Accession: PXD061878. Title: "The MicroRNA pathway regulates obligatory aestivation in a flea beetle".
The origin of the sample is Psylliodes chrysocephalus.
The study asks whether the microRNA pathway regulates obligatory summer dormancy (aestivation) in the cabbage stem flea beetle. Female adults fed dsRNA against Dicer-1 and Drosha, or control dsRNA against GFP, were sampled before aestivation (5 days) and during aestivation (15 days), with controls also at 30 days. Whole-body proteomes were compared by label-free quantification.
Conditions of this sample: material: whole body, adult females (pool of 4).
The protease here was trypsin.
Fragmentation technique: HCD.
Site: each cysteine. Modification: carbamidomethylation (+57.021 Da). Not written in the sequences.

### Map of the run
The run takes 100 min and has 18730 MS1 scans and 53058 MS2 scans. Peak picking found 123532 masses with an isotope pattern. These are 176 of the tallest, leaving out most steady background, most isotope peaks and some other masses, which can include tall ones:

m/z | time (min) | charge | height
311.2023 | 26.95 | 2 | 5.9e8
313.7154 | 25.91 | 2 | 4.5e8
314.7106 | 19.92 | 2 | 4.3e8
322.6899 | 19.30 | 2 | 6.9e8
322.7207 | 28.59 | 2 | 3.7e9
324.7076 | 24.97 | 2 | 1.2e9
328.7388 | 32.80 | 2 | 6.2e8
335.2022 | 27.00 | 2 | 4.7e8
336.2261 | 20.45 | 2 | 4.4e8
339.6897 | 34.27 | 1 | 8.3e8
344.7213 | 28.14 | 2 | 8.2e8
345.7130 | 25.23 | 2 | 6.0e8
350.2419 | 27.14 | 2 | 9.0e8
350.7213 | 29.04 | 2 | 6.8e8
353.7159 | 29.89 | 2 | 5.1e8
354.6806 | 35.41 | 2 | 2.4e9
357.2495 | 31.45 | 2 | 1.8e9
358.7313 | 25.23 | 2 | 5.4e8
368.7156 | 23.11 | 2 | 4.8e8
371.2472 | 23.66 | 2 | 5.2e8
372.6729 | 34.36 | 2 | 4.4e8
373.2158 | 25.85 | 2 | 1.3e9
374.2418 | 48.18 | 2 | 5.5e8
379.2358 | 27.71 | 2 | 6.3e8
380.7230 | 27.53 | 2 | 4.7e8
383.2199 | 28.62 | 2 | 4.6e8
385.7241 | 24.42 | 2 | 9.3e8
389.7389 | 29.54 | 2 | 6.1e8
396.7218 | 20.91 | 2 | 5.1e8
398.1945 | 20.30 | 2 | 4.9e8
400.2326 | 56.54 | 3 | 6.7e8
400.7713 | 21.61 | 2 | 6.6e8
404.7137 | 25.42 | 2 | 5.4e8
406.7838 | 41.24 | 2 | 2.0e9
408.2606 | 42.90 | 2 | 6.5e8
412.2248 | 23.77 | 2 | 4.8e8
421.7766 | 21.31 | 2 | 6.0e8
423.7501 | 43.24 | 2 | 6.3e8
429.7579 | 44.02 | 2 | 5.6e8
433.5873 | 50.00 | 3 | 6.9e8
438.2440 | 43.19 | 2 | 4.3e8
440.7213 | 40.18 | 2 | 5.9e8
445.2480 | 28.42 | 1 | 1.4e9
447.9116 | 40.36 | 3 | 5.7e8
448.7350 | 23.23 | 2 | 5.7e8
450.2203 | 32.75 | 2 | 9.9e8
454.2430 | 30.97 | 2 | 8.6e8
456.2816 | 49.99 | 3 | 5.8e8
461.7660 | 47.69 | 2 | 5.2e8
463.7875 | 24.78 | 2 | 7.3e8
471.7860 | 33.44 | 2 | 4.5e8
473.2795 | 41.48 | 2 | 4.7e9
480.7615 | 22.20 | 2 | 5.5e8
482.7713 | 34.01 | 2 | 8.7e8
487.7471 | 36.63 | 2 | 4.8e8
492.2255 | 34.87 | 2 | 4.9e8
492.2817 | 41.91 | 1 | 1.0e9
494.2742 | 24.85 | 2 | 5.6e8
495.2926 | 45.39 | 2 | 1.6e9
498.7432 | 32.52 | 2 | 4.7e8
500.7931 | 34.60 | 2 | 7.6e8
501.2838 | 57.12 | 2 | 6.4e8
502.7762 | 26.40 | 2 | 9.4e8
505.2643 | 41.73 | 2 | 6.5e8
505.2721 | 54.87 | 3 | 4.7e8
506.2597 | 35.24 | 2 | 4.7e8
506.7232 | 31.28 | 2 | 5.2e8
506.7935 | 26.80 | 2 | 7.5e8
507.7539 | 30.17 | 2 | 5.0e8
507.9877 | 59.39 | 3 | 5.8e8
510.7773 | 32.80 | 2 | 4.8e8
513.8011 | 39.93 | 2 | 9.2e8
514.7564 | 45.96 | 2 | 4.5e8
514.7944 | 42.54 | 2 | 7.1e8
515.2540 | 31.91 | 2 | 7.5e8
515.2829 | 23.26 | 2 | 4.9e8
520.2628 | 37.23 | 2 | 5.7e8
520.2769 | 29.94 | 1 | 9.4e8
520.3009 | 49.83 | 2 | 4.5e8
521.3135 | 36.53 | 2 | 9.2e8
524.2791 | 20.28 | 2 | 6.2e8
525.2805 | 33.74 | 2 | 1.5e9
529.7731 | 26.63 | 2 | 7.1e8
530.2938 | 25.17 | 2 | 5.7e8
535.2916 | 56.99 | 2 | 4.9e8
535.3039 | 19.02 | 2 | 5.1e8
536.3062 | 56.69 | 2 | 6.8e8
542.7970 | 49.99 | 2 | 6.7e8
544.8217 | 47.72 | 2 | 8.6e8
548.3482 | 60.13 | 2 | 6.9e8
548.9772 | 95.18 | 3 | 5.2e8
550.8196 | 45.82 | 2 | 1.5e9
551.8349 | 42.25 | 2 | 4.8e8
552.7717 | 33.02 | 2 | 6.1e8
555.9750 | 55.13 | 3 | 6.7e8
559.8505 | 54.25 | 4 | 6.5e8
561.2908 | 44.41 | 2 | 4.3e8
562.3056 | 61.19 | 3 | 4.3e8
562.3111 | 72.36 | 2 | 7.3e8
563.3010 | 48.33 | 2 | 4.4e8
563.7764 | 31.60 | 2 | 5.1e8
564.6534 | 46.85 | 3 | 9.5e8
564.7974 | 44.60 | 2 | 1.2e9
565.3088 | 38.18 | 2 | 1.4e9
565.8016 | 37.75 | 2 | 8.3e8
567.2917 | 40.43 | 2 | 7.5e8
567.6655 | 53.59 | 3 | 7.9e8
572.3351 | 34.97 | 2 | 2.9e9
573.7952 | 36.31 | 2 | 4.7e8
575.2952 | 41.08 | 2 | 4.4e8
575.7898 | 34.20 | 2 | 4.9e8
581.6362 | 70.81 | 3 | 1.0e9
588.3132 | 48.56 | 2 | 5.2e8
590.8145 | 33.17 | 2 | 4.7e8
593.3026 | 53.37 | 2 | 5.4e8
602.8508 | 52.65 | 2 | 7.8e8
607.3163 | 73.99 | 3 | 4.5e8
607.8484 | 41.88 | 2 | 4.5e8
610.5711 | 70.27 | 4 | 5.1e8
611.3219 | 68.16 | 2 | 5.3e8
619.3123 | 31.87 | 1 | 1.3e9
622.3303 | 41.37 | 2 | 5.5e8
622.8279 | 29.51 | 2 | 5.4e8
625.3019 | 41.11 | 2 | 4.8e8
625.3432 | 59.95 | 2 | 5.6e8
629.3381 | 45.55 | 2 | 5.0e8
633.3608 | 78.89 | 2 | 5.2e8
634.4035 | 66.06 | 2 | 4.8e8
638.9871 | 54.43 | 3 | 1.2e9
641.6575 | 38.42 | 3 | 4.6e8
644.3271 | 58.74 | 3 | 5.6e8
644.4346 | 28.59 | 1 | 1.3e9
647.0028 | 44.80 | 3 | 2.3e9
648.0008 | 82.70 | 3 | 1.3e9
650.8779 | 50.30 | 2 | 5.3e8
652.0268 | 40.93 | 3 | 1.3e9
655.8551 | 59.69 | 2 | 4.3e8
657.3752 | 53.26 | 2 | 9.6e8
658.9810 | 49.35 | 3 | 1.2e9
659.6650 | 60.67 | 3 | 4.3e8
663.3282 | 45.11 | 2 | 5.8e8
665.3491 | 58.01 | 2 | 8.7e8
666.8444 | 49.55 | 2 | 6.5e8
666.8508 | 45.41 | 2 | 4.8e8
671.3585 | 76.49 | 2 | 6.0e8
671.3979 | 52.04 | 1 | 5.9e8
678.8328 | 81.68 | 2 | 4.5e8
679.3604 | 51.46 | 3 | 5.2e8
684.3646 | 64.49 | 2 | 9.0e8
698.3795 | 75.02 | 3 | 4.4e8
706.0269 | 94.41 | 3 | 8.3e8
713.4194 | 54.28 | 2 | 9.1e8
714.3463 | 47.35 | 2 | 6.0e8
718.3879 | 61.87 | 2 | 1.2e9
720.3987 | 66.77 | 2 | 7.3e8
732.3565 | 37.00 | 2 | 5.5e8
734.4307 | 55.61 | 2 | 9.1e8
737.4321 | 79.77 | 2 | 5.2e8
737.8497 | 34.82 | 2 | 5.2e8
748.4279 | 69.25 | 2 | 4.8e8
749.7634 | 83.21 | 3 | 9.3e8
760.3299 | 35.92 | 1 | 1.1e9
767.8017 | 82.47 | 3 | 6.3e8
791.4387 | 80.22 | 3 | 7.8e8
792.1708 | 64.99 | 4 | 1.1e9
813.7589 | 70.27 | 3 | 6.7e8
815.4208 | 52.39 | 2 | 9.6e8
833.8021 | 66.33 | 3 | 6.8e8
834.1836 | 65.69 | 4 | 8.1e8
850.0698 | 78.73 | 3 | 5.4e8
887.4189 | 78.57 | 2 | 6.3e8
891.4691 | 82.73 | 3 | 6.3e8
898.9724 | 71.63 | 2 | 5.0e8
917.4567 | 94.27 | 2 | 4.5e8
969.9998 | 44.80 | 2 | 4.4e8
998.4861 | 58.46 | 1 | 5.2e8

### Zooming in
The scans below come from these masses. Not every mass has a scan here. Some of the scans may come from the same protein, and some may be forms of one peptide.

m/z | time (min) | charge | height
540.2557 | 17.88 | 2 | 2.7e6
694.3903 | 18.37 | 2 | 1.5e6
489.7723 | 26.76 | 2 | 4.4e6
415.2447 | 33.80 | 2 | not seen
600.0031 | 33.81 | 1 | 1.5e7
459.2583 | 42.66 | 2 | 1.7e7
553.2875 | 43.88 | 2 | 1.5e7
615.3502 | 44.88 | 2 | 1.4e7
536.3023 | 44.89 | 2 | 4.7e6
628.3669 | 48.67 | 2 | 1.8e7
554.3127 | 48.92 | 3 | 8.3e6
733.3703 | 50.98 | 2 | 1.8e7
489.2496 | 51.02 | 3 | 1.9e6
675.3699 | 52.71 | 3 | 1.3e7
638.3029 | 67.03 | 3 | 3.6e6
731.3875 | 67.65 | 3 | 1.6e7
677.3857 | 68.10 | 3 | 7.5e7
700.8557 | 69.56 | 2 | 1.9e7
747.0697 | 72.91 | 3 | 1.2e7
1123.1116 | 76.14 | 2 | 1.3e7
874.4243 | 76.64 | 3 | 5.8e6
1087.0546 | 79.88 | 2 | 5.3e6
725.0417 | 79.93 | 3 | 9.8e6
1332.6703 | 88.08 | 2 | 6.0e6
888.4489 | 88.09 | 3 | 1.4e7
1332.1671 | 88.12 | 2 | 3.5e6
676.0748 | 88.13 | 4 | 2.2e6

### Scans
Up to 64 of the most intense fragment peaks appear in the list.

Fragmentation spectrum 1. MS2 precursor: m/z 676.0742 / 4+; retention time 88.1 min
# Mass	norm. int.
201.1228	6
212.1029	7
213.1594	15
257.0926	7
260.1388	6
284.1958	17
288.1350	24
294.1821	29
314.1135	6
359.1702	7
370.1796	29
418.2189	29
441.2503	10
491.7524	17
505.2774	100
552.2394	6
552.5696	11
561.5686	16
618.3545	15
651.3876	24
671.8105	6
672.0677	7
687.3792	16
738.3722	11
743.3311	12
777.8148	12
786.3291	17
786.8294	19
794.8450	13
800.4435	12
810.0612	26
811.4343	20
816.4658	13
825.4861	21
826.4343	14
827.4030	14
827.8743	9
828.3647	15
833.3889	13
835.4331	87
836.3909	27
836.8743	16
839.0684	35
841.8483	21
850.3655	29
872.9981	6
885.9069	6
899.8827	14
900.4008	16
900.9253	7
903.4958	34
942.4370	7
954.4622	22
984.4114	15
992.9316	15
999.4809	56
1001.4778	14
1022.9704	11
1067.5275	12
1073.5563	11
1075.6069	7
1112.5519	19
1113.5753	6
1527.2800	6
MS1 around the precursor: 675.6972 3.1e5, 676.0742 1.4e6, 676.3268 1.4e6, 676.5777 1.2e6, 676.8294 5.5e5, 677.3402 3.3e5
Peak labels:
  294.1821 y2
  505.2774 y4
  618.3545 y5
  671.8105 precursor-NH3(4+)
  672.0677 precursor-NH3(4+)+i
  903.4958 y8
  1022.9704 y17(2+)
Peptide call: WSGVNINMEQFLNQVGEVIPNFK with a calcium ion in place of two protons (+37.947 Da) (unlocalised)
Match confidence: 40%

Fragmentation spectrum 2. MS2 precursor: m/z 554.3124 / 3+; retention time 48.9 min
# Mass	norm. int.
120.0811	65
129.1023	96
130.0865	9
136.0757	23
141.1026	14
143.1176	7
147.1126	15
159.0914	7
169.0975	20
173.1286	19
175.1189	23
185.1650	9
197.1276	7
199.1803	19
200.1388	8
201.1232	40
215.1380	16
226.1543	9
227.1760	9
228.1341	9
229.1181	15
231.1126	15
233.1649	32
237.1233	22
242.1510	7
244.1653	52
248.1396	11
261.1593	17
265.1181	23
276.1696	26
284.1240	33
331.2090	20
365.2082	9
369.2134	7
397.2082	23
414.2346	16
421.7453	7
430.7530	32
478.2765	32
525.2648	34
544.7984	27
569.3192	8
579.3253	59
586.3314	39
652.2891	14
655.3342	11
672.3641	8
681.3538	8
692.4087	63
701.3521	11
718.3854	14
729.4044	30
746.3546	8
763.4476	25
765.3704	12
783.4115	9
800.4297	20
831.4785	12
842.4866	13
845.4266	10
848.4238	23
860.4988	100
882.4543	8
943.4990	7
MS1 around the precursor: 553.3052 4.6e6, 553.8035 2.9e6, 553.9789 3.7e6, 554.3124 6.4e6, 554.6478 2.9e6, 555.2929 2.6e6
Peak labels:
  120.0811 imm F
  175.1189 y1
  276.1696 b2
  284.1240 internal PGE
  331.2090 y3
  397.2082 internal PGEL
  421.7453 y8-H2O(2+)
  430.7530 y8(2+)
  478.2765 y4
  525.2648 internal PGELQ
  579.3253 y5
  692.4087 y6
  763.4476 y7
  800.4297 b7
  842.4866 y8-H2O
  860.4988 y8
Peptide call: FKPGELQPALTFGVR with an M+1 precursor
Match confidence: 99%

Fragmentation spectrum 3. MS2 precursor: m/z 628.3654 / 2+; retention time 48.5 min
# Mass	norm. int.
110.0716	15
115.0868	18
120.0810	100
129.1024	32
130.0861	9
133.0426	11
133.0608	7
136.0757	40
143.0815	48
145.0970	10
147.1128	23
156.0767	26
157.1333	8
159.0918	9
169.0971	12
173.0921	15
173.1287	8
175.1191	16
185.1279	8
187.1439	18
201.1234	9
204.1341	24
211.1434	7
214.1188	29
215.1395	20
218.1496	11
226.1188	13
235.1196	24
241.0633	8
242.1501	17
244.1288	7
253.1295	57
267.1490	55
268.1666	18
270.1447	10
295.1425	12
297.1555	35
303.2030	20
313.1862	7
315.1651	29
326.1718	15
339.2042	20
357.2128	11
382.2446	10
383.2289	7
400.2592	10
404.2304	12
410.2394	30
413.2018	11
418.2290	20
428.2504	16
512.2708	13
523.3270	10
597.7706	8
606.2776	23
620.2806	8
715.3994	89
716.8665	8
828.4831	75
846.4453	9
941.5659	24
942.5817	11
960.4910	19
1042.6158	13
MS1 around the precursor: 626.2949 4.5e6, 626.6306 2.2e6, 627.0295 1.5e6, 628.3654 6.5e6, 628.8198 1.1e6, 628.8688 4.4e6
Peak labels:
  115.0868 a2
  129.1024 y1-H2O
  130.0861 y1-NH3
  143.0815 b2
  147.1128 y1
  204.1341 y2
  214.1188 b3
  226.1188 internal AAT-H2O
  244.1288 internal AAT
  297.1555 b4-H2O
  303.2030 y3
  315.1651 b4
  326.1718 internal PID
  357.2128 internal AATL
  410.2394 b5-H2O
  413.2018 internal SPID
  418.2290 y4
  428.2504 b5
  523.3270 b6-H2O
  715.3994 y7
  828.4831 y8
  941.5659 y9
  1042.6158 y10
Peptide call: AAATLLSPIDVGK
Match confidence: 99%

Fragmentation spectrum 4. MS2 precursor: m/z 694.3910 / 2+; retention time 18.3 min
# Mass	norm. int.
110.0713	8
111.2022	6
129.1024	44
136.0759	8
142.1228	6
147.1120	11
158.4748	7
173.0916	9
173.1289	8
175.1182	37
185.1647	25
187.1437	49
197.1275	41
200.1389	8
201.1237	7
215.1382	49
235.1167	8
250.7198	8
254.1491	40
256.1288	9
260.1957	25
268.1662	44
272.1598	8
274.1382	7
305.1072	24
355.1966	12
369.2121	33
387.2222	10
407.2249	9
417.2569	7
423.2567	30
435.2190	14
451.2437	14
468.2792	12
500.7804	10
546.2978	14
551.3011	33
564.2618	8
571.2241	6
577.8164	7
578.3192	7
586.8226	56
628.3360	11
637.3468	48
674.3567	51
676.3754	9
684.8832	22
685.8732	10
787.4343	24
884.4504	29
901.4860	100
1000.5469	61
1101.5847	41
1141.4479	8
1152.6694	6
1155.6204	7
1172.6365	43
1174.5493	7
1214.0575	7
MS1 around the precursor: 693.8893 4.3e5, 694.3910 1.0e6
Peak labels:
  173.0916 internal TA
  173.1289 internal TV-CO
  175.1182 y1
  187.1437 a2
  197.1275 b2-H2O
  201.1237 internal TV
  215.1382 b2
  254.1491 internal ATV-H2O
  256.1288 internal TAT-H2O
  268.1662 b3-H2O
  272.1598 internal ATV
  274.1382 internal TAT
  369.2121 b4-H2O
  387.2222 b4
  417.2569 y3
  451.2437 y7(2+)
  468.2792 b5-H2O
  500.7804 y8(2+)
  546.2978 y4
  551.3011 y9(2+)
  577.8164 y10-H2O(2+)
  578.3192 y10-H2O(2+)+i
  586.8226 y10(2+)
  628.3360 y11-H2O(2+)
  637.3468 y11(2+)
  674.3567 y5
  684.8832 precursor-H2O(2+)
  787.4343 y6
  884.4504 y7-NH3
  901.4860 y7
  1000.5469 y8
  1101.5847 y9
  1155.6204 y10-NH3
  1172.6365 y10
Peptide call: ITATVNIQENKR with an M+1 precursor
Match confidence: 99%

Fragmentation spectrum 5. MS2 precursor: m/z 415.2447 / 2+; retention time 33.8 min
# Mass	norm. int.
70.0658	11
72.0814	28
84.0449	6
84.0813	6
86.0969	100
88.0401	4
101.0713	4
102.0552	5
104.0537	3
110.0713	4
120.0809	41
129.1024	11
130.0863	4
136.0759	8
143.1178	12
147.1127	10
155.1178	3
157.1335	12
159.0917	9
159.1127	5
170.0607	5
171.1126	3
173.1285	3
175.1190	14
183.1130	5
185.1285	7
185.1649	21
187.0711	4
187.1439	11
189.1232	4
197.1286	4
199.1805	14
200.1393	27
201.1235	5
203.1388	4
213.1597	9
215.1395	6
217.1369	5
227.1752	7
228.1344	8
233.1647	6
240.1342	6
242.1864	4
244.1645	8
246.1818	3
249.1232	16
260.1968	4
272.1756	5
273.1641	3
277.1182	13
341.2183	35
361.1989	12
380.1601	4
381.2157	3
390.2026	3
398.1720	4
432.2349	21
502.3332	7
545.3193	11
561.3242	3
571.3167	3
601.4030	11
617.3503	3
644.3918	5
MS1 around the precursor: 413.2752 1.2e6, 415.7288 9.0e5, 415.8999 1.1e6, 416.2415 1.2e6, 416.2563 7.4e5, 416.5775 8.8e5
Peak labels:
  70.0658 imm P
  72.0814 imm V
  84.0449 imm E-H2O
  84.0813 imm K-NH3
  86.0969 imm L/I
  102.0552 imm E
  120.0809 imm F
  129.1024 y1-H2O
  130.0863 y1-NH3
  147.1127 y1
  185.1649 internal LV-CO
  197.1286 internal VP
  213.1597 internal LV
  244.1645 y2
  249.1232 a2
  277.1182 b2
  341.2183 y3
  390.2026 b3
Peptide call: FELVPPK
Match confidence: 95%

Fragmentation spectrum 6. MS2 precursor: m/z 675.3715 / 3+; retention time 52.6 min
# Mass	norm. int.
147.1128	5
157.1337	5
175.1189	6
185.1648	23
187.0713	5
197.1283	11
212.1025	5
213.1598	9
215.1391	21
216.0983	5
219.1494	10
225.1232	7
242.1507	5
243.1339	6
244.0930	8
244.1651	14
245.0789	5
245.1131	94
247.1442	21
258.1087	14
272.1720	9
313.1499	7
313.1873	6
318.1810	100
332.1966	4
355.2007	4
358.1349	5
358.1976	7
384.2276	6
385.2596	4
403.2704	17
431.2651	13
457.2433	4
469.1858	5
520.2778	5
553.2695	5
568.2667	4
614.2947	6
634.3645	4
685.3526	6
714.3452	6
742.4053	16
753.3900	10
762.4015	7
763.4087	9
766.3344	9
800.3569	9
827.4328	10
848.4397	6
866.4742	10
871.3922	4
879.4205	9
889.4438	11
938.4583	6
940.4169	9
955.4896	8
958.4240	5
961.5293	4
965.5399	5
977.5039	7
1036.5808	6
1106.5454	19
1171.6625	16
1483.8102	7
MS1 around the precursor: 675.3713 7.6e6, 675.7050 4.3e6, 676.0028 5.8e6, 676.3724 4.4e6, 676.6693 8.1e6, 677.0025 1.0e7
Peak labels:
  175.1189 y1
  185.1648 a2
  213.1598 b2
  272.1720 y2
  385.2596 y3
  742.4053 y12(2+)
  848.4397 y6
  961.5293 y7
  1171.6625 y9
  1483.8102 y12
Peptide call: LVGEAAPNTPLLYYHIPR
Match confidence: 90%

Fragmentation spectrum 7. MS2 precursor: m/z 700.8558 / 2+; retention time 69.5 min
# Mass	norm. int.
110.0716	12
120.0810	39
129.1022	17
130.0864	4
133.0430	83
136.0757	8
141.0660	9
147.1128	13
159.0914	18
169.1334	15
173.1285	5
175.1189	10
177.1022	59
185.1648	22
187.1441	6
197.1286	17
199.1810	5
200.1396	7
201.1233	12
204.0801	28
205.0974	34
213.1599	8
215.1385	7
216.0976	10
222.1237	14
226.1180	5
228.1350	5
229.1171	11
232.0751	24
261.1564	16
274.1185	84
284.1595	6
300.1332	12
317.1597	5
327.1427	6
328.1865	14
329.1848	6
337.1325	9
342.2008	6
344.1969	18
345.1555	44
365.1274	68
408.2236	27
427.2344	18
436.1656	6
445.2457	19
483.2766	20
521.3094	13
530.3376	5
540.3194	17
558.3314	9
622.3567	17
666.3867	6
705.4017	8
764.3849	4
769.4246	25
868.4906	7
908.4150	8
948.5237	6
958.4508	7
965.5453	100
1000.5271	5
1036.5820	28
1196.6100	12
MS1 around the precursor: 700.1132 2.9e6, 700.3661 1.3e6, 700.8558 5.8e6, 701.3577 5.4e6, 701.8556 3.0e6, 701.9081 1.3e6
Peak labels:
  120.0810 imm F
  129.1022 y1-H2O
  130.0864 y1-NH3
  133.0430 imm C(cam)
  147.1128 y1
  169.1334 internal PV-CO
  177.1022 a2
  187.1441 internal TI-CO
  197.1286 internal PV
  204.0801 internal CA-CO
  205.0974 b2
  215.1385 internal TI
  232.0751 internal CA
  261.1564 y2
  337.1325 a3
  344.1969 internal PVF
  365.1274 b3
  408.2236 y3
  436.1656 b4
  445.2457 internal PVFT
  483.2766 y8(2+)
  521.3094 y4
  558.3314 internal PVFTI
  622.3567 y5
  705.4017 internal PVFTIF
  769.4246 y6
  868.4906 y7
  948.5237 y8-NH3
  965.5453 y8
  1036.5820 y9
  1196.6100 y10
Peptide call: GFCAPVFTIFNK
Match confidence: 99%

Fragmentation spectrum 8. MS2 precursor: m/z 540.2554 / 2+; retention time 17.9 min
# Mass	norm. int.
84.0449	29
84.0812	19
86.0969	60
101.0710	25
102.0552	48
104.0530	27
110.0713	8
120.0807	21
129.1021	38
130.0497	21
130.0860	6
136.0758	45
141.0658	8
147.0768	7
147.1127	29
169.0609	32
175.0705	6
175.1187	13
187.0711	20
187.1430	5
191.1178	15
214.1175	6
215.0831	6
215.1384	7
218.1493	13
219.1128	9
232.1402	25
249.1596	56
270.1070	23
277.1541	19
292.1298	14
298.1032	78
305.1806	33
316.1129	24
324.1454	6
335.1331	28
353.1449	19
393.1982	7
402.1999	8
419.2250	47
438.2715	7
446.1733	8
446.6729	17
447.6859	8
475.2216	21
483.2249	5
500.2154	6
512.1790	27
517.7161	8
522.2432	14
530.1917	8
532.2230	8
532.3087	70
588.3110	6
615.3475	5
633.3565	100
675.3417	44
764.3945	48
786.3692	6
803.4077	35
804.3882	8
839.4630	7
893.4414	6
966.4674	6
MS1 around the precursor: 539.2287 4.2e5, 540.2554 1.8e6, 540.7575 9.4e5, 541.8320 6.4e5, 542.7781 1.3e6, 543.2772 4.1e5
Peak labels:
  84.0449 imm E-H2O
  84.0812 imm K-NH3
  86.0969 imm L/I
  102.0552 a1
  104.0530 imm M
  129.1021 y1-H2O
  130.0860 y1-NH3
  147.1127 y1
  169.0609 b2-H2O
  187.0711 b2
  187.1430 internal TL-CO
  215.1384 internal TL
  218.1493 y2
  298.1032 b3-H2O
  305.1806 y3
  316.1129 b3
  402.1999 y4-NH3
  419.2250 y4
  475.2216 internal EMTL
  530.1917 b5-H2O
  532.3087 y5
  615.3475 y6-H2O
  633.3565 y6
  764.3945 y7
  893.4414 y8
Peptide call: EGEMTLNSAK
Match confidence: 99%

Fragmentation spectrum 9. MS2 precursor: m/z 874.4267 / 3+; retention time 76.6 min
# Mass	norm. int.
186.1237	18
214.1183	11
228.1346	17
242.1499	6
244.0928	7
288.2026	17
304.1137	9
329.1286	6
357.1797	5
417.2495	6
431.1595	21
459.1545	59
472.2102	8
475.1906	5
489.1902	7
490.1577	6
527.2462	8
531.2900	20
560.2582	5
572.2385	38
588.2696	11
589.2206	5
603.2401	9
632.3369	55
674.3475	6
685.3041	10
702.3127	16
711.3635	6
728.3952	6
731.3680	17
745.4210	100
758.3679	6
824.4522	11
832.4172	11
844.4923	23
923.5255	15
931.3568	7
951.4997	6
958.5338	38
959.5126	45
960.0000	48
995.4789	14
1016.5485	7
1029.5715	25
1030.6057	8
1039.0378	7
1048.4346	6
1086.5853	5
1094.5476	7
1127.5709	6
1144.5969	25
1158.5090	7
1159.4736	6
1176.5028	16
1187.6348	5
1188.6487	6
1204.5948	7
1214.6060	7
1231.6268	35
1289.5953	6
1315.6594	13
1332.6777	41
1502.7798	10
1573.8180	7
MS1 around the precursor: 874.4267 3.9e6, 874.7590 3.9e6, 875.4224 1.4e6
Peak labels:
  186.1237 internal NV-CO
  214.1183 internal NV
  228.1346 b2
  242.1499 internal AGI
  244.0928 internal NE
  288.2026 y2
  304.1137 internal TSD
  357.1797 b3
  417.2495 y3
  472.2102 b4
  490.1577 internal NEDM
  531.2900 y4
  603.2401 b5
  632.3369 y5
  702.3127 b6
  728.3952 y6-NH3
  745.4210 y6
  844.4923 y7
  931.3568 b8-H2O
  958.5338 y8
  1029.5715 y9
  1048.4346 b9
  1127.5709 y10-NH3
  1144.5969 y10
  1159.4736 b11-NH3
  1176.5028 b11
  1214.6060 y11-NH3
  1231.6268 y11
  1289.5953 b12
  1315.6594 y12-NH3
  1332.6777 y12
  1502.7798 y14
  1573.8180 y15
Peptide call: LNEDMVCSVAGITSDANVLTNELR
Match confidence: 99%

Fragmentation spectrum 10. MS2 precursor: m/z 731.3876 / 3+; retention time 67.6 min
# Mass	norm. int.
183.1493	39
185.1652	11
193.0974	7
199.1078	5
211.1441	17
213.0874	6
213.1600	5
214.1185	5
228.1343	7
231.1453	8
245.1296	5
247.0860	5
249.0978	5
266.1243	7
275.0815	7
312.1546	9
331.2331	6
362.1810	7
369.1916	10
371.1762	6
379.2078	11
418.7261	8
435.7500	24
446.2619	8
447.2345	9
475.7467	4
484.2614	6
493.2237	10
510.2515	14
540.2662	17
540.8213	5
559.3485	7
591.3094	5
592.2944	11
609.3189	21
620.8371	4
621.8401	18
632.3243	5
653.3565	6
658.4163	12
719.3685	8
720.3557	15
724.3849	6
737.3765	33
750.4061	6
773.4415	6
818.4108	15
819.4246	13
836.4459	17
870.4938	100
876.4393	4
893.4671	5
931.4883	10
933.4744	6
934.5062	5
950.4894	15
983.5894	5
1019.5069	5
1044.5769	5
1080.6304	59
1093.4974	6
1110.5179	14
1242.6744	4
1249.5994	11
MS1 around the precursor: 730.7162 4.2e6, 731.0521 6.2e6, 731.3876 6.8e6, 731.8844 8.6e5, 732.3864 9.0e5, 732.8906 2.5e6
Peak labels:
  183.1493 internal PL-CO
  185.1652 internal VL-CO
  211.1441 internal PL
  213.0874 internal PD
  213.1600 internal VL
  214.1185 internal VGG
  228.1343 internal VQ
  249.0978 b2-NH3
  266.1243 b2
  275.0815 internal GGC
  312.1546 internal PDV
  331.2331 y3
  362.1810 b3-NH3
  369.1916 b6(2+)
  371.1762 internal CPL
  379.2078 b3
  418.7261 b7(2+)
  435.7500 y8(2+)
  446.2619 y4
  447.2345 b8(2+)
  475.7467 b9(2+)
  493.2237 b4-NH3
  510.2515 b4
  540.2662 internal PDVLD
  540.8213 y10(2+)
  559.3485 y5
  591.3094 b5-H2O
  592.2944 b5-NH3
  609.3189 b5
  620.8371 y11(2+)
  658.4163 y6
  719.3685 b6-H2O
  720.3557 b6-NH3
  737.3765 b6
  773.4415 y7
  819.4246 b7-NH3
  836.4459 b7
  870.4938 y8
  876.4393 b8-NH3
  893.4671 b8
  950.4894 b9
  1080.6304 y10
  1093.4974 b10-NH3
  1110.5179 b10
Peptide call: QHLMVQVGGCPLPDVLDLAK with an M+2 precursor
Match confidence: 99%

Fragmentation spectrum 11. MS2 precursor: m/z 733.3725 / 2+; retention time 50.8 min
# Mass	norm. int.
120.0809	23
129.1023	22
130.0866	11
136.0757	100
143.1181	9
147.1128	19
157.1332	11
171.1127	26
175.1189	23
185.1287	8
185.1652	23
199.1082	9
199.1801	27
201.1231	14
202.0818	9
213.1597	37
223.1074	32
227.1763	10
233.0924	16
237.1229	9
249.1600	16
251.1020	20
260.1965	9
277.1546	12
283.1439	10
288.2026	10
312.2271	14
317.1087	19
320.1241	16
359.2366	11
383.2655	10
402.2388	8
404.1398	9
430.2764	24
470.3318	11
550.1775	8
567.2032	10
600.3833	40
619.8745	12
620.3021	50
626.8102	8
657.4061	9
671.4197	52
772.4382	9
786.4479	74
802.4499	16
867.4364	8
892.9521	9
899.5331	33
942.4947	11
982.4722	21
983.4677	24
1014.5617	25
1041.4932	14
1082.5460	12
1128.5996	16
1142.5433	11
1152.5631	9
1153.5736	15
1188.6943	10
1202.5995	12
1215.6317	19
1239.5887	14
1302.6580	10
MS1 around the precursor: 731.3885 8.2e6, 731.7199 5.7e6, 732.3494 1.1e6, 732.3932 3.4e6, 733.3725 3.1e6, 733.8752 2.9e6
Peak labels:
  136.0757 imm Y
  143.1181 internal GL-CO
  157.1332 internal LA-CO
  171.1127 internal GL
  175.1189 y1
  185.1287 internal LA
  202.0818 internal SN
  223.1074 a2
  233.0924 b2-H2O
  251.1020 b2
  288.2026 y2
  317.1087 internal SND
  320.1241 b3-H2O
  359.2366 y3
  404.1398 internal SSND
  430.2764 y4
  550.1775 b5-NH3
  567.2032 b5
  600.3833 y6
  671.4197 y7
  786.4479 y8
  899.5331 y9
  1014.5617 y10
  1128.5996 y11
  1215.6317 y12
  1302.6580 y13
Peptide call: YSSNDLDAGLAALR
Match confidence: 90%

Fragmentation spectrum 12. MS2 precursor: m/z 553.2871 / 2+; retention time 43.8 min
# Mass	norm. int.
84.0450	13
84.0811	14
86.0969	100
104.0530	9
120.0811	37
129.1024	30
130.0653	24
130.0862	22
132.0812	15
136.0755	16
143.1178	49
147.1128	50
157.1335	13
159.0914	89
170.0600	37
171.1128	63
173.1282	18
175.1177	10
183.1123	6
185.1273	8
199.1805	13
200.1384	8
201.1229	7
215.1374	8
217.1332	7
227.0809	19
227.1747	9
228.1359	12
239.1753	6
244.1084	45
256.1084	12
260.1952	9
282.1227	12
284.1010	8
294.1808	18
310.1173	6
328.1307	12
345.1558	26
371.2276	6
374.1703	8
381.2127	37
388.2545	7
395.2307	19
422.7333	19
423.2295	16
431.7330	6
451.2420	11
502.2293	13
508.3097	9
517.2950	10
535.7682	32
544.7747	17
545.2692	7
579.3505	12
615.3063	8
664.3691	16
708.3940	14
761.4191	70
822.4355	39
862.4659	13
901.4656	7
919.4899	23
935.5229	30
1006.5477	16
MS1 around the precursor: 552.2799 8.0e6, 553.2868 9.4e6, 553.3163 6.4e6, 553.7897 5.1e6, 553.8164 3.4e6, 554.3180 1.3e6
Peak labels:
  84.0450 imm E-H2O
  84.0811 imm K-NH3
  86.0969 imm L/I
  120.0811 imm F
  129.1024 y1-H2O
  130.0862 y1-NH3
  147.1128 y1
  159.0914 imm W
  244.1084 b2
  260.1952 y2
  345.1558 b3
  371.2276 y3-NH3
  374.1703 internal PFE
  381.2127 y6(2+)
  388.2545 y3
  422.7333 y7-H2O(2+)
  423.2295 y7-NH3(2+)
  431.7330 y7(2+)
  451.2420 y8-H2O(2+)
  502.2293 internal PFEQ
  517.2950 y4
  544.7747 precursor-NH3(2+)
  664.3691 y5
  761.4191 y6
  862.4659 y7
  901.4656 y8-H2O
  919.4899 y8
Peptide call: WGTPFEQLK
Match confidence: 99%
Likely also present: VALNEALTFK/2 at m/z 553.32, with b2 171.1128, y2 294.1808, y3 395.2307, y4 508.3097, y5 579.3505, y6 708.3940, y7 822.4355, y8 935.5229

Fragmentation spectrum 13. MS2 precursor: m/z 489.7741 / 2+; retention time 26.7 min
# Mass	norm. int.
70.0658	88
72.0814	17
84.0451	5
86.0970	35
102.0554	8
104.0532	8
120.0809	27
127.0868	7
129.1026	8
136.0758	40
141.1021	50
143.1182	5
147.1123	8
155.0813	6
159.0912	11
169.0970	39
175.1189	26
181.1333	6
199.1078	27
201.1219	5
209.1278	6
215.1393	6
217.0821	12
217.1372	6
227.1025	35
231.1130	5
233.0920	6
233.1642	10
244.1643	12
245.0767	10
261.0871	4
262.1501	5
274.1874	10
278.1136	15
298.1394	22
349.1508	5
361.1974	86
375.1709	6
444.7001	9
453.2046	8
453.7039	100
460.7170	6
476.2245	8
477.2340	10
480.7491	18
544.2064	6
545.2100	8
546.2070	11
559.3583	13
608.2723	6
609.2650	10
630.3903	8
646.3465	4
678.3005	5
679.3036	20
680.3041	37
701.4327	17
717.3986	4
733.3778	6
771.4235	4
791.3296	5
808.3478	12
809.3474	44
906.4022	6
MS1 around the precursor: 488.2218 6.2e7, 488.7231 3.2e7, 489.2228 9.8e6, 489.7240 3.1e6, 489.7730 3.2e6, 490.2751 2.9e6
Peak labels:
  86.0970 imm L/I
  136.0758 imm Y
  175.1189 y1
  261.0871 b2-NH3
  278.1136 b2
  349.1508 b3
  559.3583 y5
  630.3903 y6
  701.4327 y7
Peptide call: YNAAGTLLR
Match confidence: 98%

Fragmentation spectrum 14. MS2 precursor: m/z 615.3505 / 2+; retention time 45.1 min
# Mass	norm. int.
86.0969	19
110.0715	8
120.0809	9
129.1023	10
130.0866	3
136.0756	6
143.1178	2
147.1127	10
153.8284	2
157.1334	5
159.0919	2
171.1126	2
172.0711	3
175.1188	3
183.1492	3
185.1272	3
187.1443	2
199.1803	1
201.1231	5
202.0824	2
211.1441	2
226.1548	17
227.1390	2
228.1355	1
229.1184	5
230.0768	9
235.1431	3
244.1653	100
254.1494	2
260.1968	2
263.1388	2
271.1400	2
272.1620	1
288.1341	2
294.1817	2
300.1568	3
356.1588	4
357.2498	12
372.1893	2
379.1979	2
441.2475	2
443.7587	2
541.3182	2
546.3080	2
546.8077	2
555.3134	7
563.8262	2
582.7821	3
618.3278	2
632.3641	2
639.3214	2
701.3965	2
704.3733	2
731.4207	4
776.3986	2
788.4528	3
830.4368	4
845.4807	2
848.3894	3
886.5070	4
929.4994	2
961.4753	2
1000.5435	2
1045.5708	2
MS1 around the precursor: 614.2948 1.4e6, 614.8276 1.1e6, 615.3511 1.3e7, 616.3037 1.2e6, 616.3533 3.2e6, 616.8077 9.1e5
Peak labels:
  86.0969 imm L/I
  129.1023 y1-H2O
  130.0866 y1-NH3
  147.1127 y1
  157.1334 a2
  183.1492 internal PI-CO
  185.1272 b2
  201.1231 internal LS
  202.0824 internal SN
  211.1441 internal PI
  228.1355 internal NI
  244.1653 a3
  254.1494 b3-H2O
  260.1968 y2
  272.1620 b3
  357.2498 y3
  618.3278 y5
  1045.5708 y9
Peptide call: ALSNILTCPIK
Match confidence: 99%

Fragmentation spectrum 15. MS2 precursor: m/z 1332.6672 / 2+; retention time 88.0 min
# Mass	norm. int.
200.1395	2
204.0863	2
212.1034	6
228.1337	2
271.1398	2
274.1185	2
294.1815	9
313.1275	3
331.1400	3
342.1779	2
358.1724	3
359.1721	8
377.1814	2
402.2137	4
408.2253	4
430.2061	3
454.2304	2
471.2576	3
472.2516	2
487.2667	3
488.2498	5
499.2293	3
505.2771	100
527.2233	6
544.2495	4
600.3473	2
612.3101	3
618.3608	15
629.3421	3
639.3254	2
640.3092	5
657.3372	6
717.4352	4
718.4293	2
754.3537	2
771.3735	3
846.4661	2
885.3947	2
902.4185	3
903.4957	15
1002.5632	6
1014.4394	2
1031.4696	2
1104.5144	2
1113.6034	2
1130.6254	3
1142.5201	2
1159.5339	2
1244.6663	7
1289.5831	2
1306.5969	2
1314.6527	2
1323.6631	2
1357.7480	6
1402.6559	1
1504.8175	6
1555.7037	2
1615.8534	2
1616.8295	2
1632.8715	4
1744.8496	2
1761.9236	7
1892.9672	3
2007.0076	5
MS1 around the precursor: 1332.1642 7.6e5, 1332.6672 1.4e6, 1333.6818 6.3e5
Peak labels:
  200.1395 internal NI-CO
  212.1034 internal PN
  228.1337 internal NI
  271.1398 internal GVN
  274.1185 b2
  294.1815 y2
  313.1275 b3-H2O
  331.1400 b3
  342.1779 internal NIN
  358.1724 internal SGVN
  359.1721 internal INM
  402.2137 a4
  408.2253 y3
  430.2061 b4
  487.2667 y4-H2O
  488.2498 y4-NH3
  505.2771 y4
  527.2233 b5-NH3
  544.2495 b5
  618.3608 y5
  629.3421 a6
  639.3254 b6-H2O
  640.3092 b6-NH3
  657.3372 b6
  717.4352 y6
  754.3537 b7-NH3
  771.3735 b7
  846.4661 y7
  885.3947 b8-NH3
  902.4185 b8
  903.4957 y8
  1002.5632 y9
  1014.4394 b9-NH3
  1031.4696 b9
  1113.6034 y10-NH3
  1130.6254 y10
  1159.5339 b10
  1244.6663 y11
  1306.5969 b11
  1323.6631 precursor-NH3(2+)
  1357.7480 y12
  1402.6559 b12-NH3
  1504.8175 y13
  1615.8534 y14-NH3
  1632.8715 y14
  1761.9236 y15
  1892.9672 y16
  2007.0076 y17
Peptide call: WSGVNINMEQFLNQVGEVIPNFK with an M+1 precursor
Match confidence: 99%

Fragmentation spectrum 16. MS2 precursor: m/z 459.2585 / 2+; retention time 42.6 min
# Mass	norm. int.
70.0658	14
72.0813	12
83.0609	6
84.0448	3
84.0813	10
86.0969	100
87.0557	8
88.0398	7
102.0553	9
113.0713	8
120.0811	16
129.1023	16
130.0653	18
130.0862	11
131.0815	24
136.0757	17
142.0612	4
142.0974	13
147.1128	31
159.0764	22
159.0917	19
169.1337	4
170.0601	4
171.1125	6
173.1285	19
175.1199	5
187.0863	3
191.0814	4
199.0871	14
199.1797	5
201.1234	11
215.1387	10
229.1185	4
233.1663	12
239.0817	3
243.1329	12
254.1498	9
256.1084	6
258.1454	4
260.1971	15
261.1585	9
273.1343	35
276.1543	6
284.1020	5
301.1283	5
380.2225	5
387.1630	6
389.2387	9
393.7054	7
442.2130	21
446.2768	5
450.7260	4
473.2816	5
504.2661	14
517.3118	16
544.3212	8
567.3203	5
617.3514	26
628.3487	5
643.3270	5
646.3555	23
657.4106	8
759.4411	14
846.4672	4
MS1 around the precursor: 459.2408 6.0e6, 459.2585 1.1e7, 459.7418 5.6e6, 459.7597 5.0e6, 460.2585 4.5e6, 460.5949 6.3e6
Peak labels:
  84.0448 imm E-H2O
  84.0813 imm K-NH3
  86.0969 imm L/I
  102.0553 imm E
  129.1023 y1-H2O
  130.0862 y1-NH3
  131.0815 a2
  147.1128 y1
  159.0764 b2
  159.0917 imm W
  254.1498 b3-H2O
  260.1971 y2
  380.2225 y6(2+)
  387.1630 internal EAW
  446.2768 y3
  517.3118 y4
  628.3487 y5-H2O
  646.3555 y5
  759.4411 y6
  846.4672 y7
Peptide call: ASLEAWLK
Match confidence: 99%

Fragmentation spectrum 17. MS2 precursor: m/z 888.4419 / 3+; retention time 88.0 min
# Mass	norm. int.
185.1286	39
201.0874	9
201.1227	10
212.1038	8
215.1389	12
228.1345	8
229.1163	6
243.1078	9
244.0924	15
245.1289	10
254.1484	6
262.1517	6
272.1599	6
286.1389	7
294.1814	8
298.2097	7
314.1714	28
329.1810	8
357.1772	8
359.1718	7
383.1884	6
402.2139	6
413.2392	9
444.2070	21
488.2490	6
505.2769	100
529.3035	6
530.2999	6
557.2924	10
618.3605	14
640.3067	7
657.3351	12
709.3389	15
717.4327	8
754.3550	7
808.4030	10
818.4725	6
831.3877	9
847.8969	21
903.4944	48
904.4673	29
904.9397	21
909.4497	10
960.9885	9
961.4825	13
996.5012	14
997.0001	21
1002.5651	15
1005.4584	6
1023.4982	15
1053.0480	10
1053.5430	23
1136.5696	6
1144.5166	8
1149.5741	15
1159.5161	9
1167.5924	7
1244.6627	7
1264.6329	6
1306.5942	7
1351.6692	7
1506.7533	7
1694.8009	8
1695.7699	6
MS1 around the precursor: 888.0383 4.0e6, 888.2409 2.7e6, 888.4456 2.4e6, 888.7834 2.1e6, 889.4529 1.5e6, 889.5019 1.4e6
Peak labels:
  286.1389 internal VGE
  294.1814 y2
  359.1718 internal INM
  488.2490 y4-NH3
  505.2769 y4
  618.3605 y5
  640.3067 b6-NH3
  657.3351 b6
  717.4327 y6
  754.3550 b7-NH3
  903.4944 y8
  1002.5651 y9
  1159.5161 b10
  1244.6627 y11
  1306.5942 b11
Peptide call: WSGVNINMEQFLNQVGEVIPNFK
Match confidence: 90%

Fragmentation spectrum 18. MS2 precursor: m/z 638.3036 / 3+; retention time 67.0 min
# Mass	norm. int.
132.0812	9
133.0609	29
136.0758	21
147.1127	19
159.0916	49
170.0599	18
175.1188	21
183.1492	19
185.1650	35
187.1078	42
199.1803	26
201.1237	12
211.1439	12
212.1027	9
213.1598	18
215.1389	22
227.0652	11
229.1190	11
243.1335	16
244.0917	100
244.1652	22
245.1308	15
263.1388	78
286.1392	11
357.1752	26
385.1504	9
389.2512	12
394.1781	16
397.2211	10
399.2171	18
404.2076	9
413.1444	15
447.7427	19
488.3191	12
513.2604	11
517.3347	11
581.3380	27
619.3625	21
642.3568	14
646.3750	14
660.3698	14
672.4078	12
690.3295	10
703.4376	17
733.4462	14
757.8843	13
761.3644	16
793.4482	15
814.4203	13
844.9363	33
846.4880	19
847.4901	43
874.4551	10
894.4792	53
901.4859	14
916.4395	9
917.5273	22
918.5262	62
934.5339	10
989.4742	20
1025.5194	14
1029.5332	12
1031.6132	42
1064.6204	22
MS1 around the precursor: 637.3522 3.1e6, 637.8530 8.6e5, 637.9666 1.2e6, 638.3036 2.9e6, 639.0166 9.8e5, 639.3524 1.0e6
Peak labels:
  136.0758 imm Y
  159.0916 imm W
  175.1188 y1
  399.2171 y7(2+)
  447.7427 y8(2+)
  513.2604 y9(2+)
  642.3568 y6-H2O
  660.3698 y6
  894.4792 y8
  1025.5194 y9
Peptide call: WGADFFYMPHGLTVDR with an M+1 precursor
Match confidence: 80%

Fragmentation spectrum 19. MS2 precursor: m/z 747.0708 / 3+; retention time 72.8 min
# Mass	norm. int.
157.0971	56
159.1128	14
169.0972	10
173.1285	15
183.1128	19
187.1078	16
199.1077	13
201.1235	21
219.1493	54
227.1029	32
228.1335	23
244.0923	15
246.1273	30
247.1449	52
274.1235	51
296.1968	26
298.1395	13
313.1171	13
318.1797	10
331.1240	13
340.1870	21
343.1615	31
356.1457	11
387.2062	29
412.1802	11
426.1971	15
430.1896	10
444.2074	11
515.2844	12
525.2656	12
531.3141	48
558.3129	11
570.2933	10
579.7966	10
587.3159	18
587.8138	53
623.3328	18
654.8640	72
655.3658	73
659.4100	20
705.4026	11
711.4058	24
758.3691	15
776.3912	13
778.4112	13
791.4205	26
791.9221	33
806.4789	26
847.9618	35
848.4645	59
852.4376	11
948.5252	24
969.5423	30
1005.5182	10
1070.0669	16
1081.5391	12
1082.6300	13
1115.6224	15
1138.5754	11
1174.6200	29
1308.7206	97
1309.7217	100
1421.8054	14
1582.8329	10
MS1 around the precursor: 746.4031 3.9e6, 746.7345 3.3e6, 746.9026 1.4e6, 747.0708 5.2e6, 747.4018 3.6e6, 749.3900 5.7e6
Peak labels:
  157.0971 b2
  228.1335 b3
  244.0923 internal GAD
  331.1240 internal GADS
  340.1870 internal LPE
  343.1615 b4
  387.2062 internal ILC
  412.1802 b5-H2O
  430.1896 b5
  525.2656 b6-H2O
  531.3141 y5
  654.8640 y11(2+)
  655.3658 y11(2+)+i
  659.4100 y6
  711.4058 y12(2+)
  778.4112 internal PELYFK
  791.4205 y13(2+)
  791.9221 y13(2+)+i
  806.4789 y7
  847.9618 y14(2+)
  848.4645 y14(2+)+i
  969.5423 y8
  1082.6300 y9
  1308.7206 y11
  1309.7217 y11+i
  1421.8054 y12
Peptide call: VGADSILCLPELYFKPSTVK with an M+2 precursor
Match confidence: 99%

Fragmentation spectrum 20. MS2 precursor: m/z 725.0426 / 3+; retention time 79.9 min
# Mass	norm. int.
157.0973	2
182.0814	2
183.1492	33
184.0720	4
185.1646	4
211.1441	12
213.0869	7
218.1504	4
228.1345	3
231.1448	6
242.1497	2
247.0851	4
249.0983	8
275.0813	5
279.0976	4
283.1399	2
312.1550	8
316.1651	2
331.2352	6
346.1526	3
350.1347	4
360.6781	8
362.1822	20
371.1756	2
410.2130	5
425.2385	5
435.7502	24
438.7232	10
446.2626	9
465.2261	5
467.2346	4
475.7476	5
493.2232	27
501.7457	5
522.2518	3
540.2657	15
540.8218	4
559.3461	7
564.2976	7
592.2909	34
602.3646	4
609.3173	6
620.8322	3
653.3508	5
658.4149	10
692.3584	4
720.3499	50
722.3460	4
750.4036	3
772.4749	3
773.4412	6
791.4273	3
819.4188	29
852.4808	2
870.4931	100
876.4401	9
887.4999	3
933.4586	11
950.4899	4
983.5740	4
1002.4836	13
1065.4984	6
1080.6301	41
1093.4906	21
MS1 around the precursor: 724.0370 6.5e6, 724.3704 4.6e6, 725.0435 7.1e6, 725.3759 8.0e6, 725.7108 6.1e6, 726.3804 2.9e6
Peak labels:
  157.0973 internal VG
  183.1492 internal PL-CO
  211.1441 internal PL
  213.0869 internal PD
  218.1504 y2
  228.1345 internal VQ
  249.0983 b2
  275.0813 internal GGC
  312.1550 internal PDV
  331.2352 y3
  360.6781 b6(2+)
  362.1822 b3
  371.1756 internal CPL
  410.2130 b7(2+)
  425.2385 internal LPDV
  435.7502 y8(2+)
  438.7232 b8(2+)
  446.2626 y4
  465.2261 a4
  467.2346 b9(2+)
  493.2232 b4
  540.2657 internal PDVLD
  540.8218 y10(2+)
  559.3461 y5
  564.2976 a5
  592.2909 b5
  620.8322 y11(2+)
  653.3508 internal PDVLDL
  658.4149 y6
  692.3584 a6
  720.3499 b6
  773.4412 y7
  791.4273 a7
  819.4188 b7
  852.4808 y8-H2O
  870.4931 y8
  876.4401 b8
  933.4586 b9
  983.5740 y9
  1065.4984 a10
  1080.6301 y10
  1093.4906 b10
Peptide call: (-17.03)-QHLMVQVGGCPLPDVLDLAK
Match confidence: 99%

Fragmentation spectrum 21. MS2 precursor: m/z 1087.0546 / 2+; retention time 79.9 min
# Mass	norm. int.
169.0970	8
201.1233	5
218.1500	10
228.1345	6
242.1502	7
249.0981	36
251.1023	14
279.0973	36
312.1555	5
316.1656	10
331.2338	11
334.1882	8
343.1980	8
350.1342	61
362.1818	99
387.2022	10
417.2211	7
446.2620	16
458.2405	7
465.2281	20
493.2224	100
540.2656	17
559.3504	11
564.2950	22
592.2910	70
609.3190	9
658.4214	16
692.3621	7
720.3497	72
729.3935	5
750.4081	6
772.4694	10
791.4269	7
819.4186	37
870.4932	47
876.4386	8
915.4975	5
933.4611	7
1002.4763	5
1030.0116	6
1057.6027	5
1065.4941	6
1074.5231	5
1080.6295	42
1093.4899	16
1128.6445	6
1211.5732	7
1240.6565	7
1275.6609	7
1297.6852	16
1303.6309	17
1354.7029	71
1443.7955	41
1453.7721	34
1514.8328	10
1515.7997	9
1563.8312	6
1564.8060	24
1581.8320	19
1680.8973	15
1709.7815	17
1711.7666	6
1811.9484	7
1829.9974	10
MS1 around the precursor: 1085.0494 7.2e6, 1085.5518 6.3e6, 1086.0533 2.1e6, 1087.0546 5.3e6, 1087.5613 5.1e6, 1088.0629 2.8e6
The same neutral mass as scan 20, in a different charge state and at about the same time. Shared peaks include scan 20's b9, b10, y2, y3, y4, y5, y8 and y10.
Peak labels:
  201.1233 y2-NH3
  218.1500 y2
  228.1345 internal VQ
  249.0981 b2
  312.1555 internal PDV
  331.2338 y3
  334.1882 a3
  362.1818 b3
  446.2620 y4
  458.2405 internal MVQV
  465.2281 a4
  493.2224 b4
  540.2656 internal PDVLD
  559.3504 y5
  564.2950 a5
  592.2910 b5
  720.3497 b6
  791.4269 a7
  819.4186 b7
  870.4932 y8
  876.4386 b8
  933.4611 b9
  1065.4941 a10
  1080.6295 y10
  1093.4899 b10
  1240.6565 y11
  1297.6852 y12
  1303.6309 b12
  1354.7029 y13
  1453.7721 y14
  1563.8312 y15-H2O
  1564.8060 y15-NH3
  1581.8320 y15
  1680.8973 y16
  1811.9484 y17
Peptide call: (-17.03)-QHLMVQVGGCPLPDVLDLAK
Match confidence: 90%

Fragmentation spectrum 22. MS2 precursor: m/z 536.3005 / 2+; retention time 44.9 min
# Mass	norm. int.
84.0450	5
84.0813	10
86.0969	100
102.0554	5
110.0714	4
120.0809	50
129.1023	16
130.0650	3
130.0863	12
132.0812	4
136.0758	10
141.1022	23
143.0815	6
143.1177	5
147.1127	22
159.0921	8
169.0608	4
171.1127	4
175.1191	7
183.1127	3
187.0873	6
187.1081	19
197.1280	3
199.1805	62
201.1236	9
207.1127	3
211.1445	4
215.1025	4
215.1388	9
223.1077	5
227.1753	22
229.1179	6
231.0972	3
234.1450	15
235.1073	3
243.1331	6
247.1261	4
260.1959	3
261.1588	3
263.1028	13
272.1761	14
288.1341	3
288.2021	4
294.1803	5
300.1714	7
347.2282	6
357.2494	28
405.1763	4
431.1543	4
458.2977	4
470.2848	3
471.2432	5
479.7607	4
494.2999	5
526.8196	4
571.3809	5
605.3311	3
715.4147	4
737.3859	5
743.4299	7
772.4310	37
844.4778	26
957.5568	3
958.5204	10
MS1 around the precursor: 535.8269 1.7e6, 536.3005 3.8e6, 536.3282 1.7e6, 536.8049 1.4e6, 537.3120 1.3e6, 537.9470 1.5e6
Peak labels:
  84.0450 imm E-H2O
  86.0969 imm L/I
  102.0554 imm E
  159.0921 imm W
  175.1191 y1
  272.1761 a2
  288.2021 y2
  300.1714 b2
  471.2432 y8-NH3(2+)
  479.7607 y8(2+)
  715.4147 y6
  772.4310 y7
  958.5204 y8
Peptide call: LWGGQLELR
Match confidence: 60%
Likely also present: LLTGDLTPLK/2 at m/z 535.83, with y1 147.1127, b2 227.1753, y2 260.1959, y3 357.2494, y4 458.2977, y5 571.3809, y7 743.4299, y8 844.4778

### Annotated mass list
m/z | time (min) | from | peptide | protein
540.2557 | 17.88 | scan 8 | EGEMTLNSAK | Proteasome subunit alpha type (A0A9P0D806)
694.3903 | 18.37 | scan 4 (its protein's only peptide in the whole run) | ITATVNIQENKR with an M+1 precursor | mitogen-activated protein kinase kinase (A0A9P0GH98) (rests on one peptide)
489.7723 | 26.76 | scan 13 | YNAAGTLLR | peptidylamidoglycolate lyase (A0A9P0DDQ7)
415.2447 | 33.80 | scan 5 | FELVPPK | peptidylamidoglycolate lyase (A0A9P0DDQ7)
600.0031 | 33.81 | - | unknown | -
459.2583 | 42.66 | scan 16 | ASLEAWLK | N-acetylneuraminate lyase (A0A9P0CFJ9)
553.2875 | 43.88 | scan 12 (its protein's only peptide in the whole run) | WGTPFEQLK | mitogen-activated protein kinase kinase (A0A9P0GH98) (rests on one peptide)
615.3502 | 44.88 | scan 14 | ALSNILTCPIK | OTU domain-containing protein (A0A9P0CQM5)
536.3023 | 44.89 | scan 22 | LWGGQLELR (uncertain) | OTU domain-containing protein (A0A9P0CQM5), if the peptide is right
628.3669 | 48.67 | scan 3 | AAATLLSPIDVGK | N-acetylneuraminate lyase (A0A9P0CFJ9)
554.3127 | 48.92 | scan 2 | FKPGELQPALTFGVR with an M+1 precursor | peptidylamidoglycolate lyase (A0A9P0DDQ7)
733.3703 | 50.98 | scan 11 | YSSNDLDAGLAALR | N-acetylneuraminate lyase (A0A9P0CFJ9)
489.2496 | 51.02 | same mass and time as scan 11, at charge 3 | YSSNDLDAGLAALR | N-acetylneuraminate lyase (A0A9P0CFJ9)
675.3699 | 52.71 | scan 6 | LVGEAAPNTPLLYYHIPR | N-acetylneuraminate lyase (A0A9P0CFJ9)
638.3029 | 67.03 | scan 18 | WGADFFYMPHGLTVDR with an M+1 precursor (uncertain) | peptidylamidoglycolate lyase (A0A9P0DDQ7), if the peptide is right
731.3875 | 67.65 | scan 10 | QHLMVQVGGCPLPDVLDLAK with an M+2 precursor | N-acetylneuraminate lyase (A0A9P0CFJ9)
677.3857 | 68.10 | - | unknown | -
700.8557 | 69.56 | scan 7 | GFCAPVFTIFNK | N-acetylneuraminate lyase (A0A9P0CFJ9)
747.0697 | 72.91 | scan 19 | VGADSILCLPELYFKPSTVK with an M+2 precursor | N-acetylneuraminate lyase (A0A9P0CFJ9)
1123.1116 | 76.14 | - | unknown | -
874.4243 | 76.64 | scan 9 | LNEDMVCSVAGITSDANVLTNELR | Proteasome subunit alpha type (A0A9P0D806)
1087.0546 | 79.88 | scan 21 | (-17.03)-QHLMVQVGGCPLPDVLDLAK | N-acetylneuraminate lyase (A0A9P0CFJ9)
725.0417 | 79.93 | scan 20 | (-17.03)-QHLMVQVGGCPLPDVLDLAK | N-acetylneuraminate lyase (A0A9P0CFJ9)
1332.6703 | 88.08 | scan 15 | WSGVNINMEQFLNQVGEVIPNFK with an M+1 precursor | N-acetylneuraminate lyase (A0A9P0CFJ9)
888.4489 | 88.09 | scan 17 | WSGVNINMEQFLNQVGEVIPNFK | N-acetylneuraminate lyase (A0A9P0CFJ9)
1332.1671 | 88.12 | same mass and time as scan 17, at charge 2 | WSGVNINMEQFLNQVGEVIPNFK | N-acetylneuraminate lyase (A0A9P0CFJ9)
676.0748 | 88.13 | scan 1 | WSGVNINMEQFLNQVGEVIPNFK + a calcium ion in place of two protons (+37.947 Da) (site open) (only a guess) | N-acetylneuraminate lyase (A0A9P0CFJ9), if the peptide is right

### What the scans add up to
- Scans 2, 5 and 13: 3 peptides of peptidylamidoglycolate lyase (PSYICH_LOCUS14091, A0A9P0DDQ7). These scans cover residues 179-193, 231-239 and 375-381 of its 382 residues. Scan 18 may belong here too.
- Scans 3, 6, 7, 10, 11, 15, 16, 17, 19, 20 and 21: 8 peptides of N-acetylneuraminate lyase (PSYICH_LOCUS182, A0A9P0CFJ9). These scans cover residues 8-19, 62-69, 76-95, 100-119, 127-167, 171-184 and 264-276 of its 302 residues. Scan 1 may belong here too.
- Scans 4 and 12: 2 peptides of mitogen-activated protein kinase kinase (PSYICH_LOCUS13696, A0A9P0GH98). These scans cover residues 77-88 and 253-261 of its 331 residues.
- Scans 8 and 9: 2 peptides of Proteasome subunit alpha type (PSYICH_LOCUS15037, A0A9P0D806). These scans cover residues 68-91 and 181-190 of its 259 residues.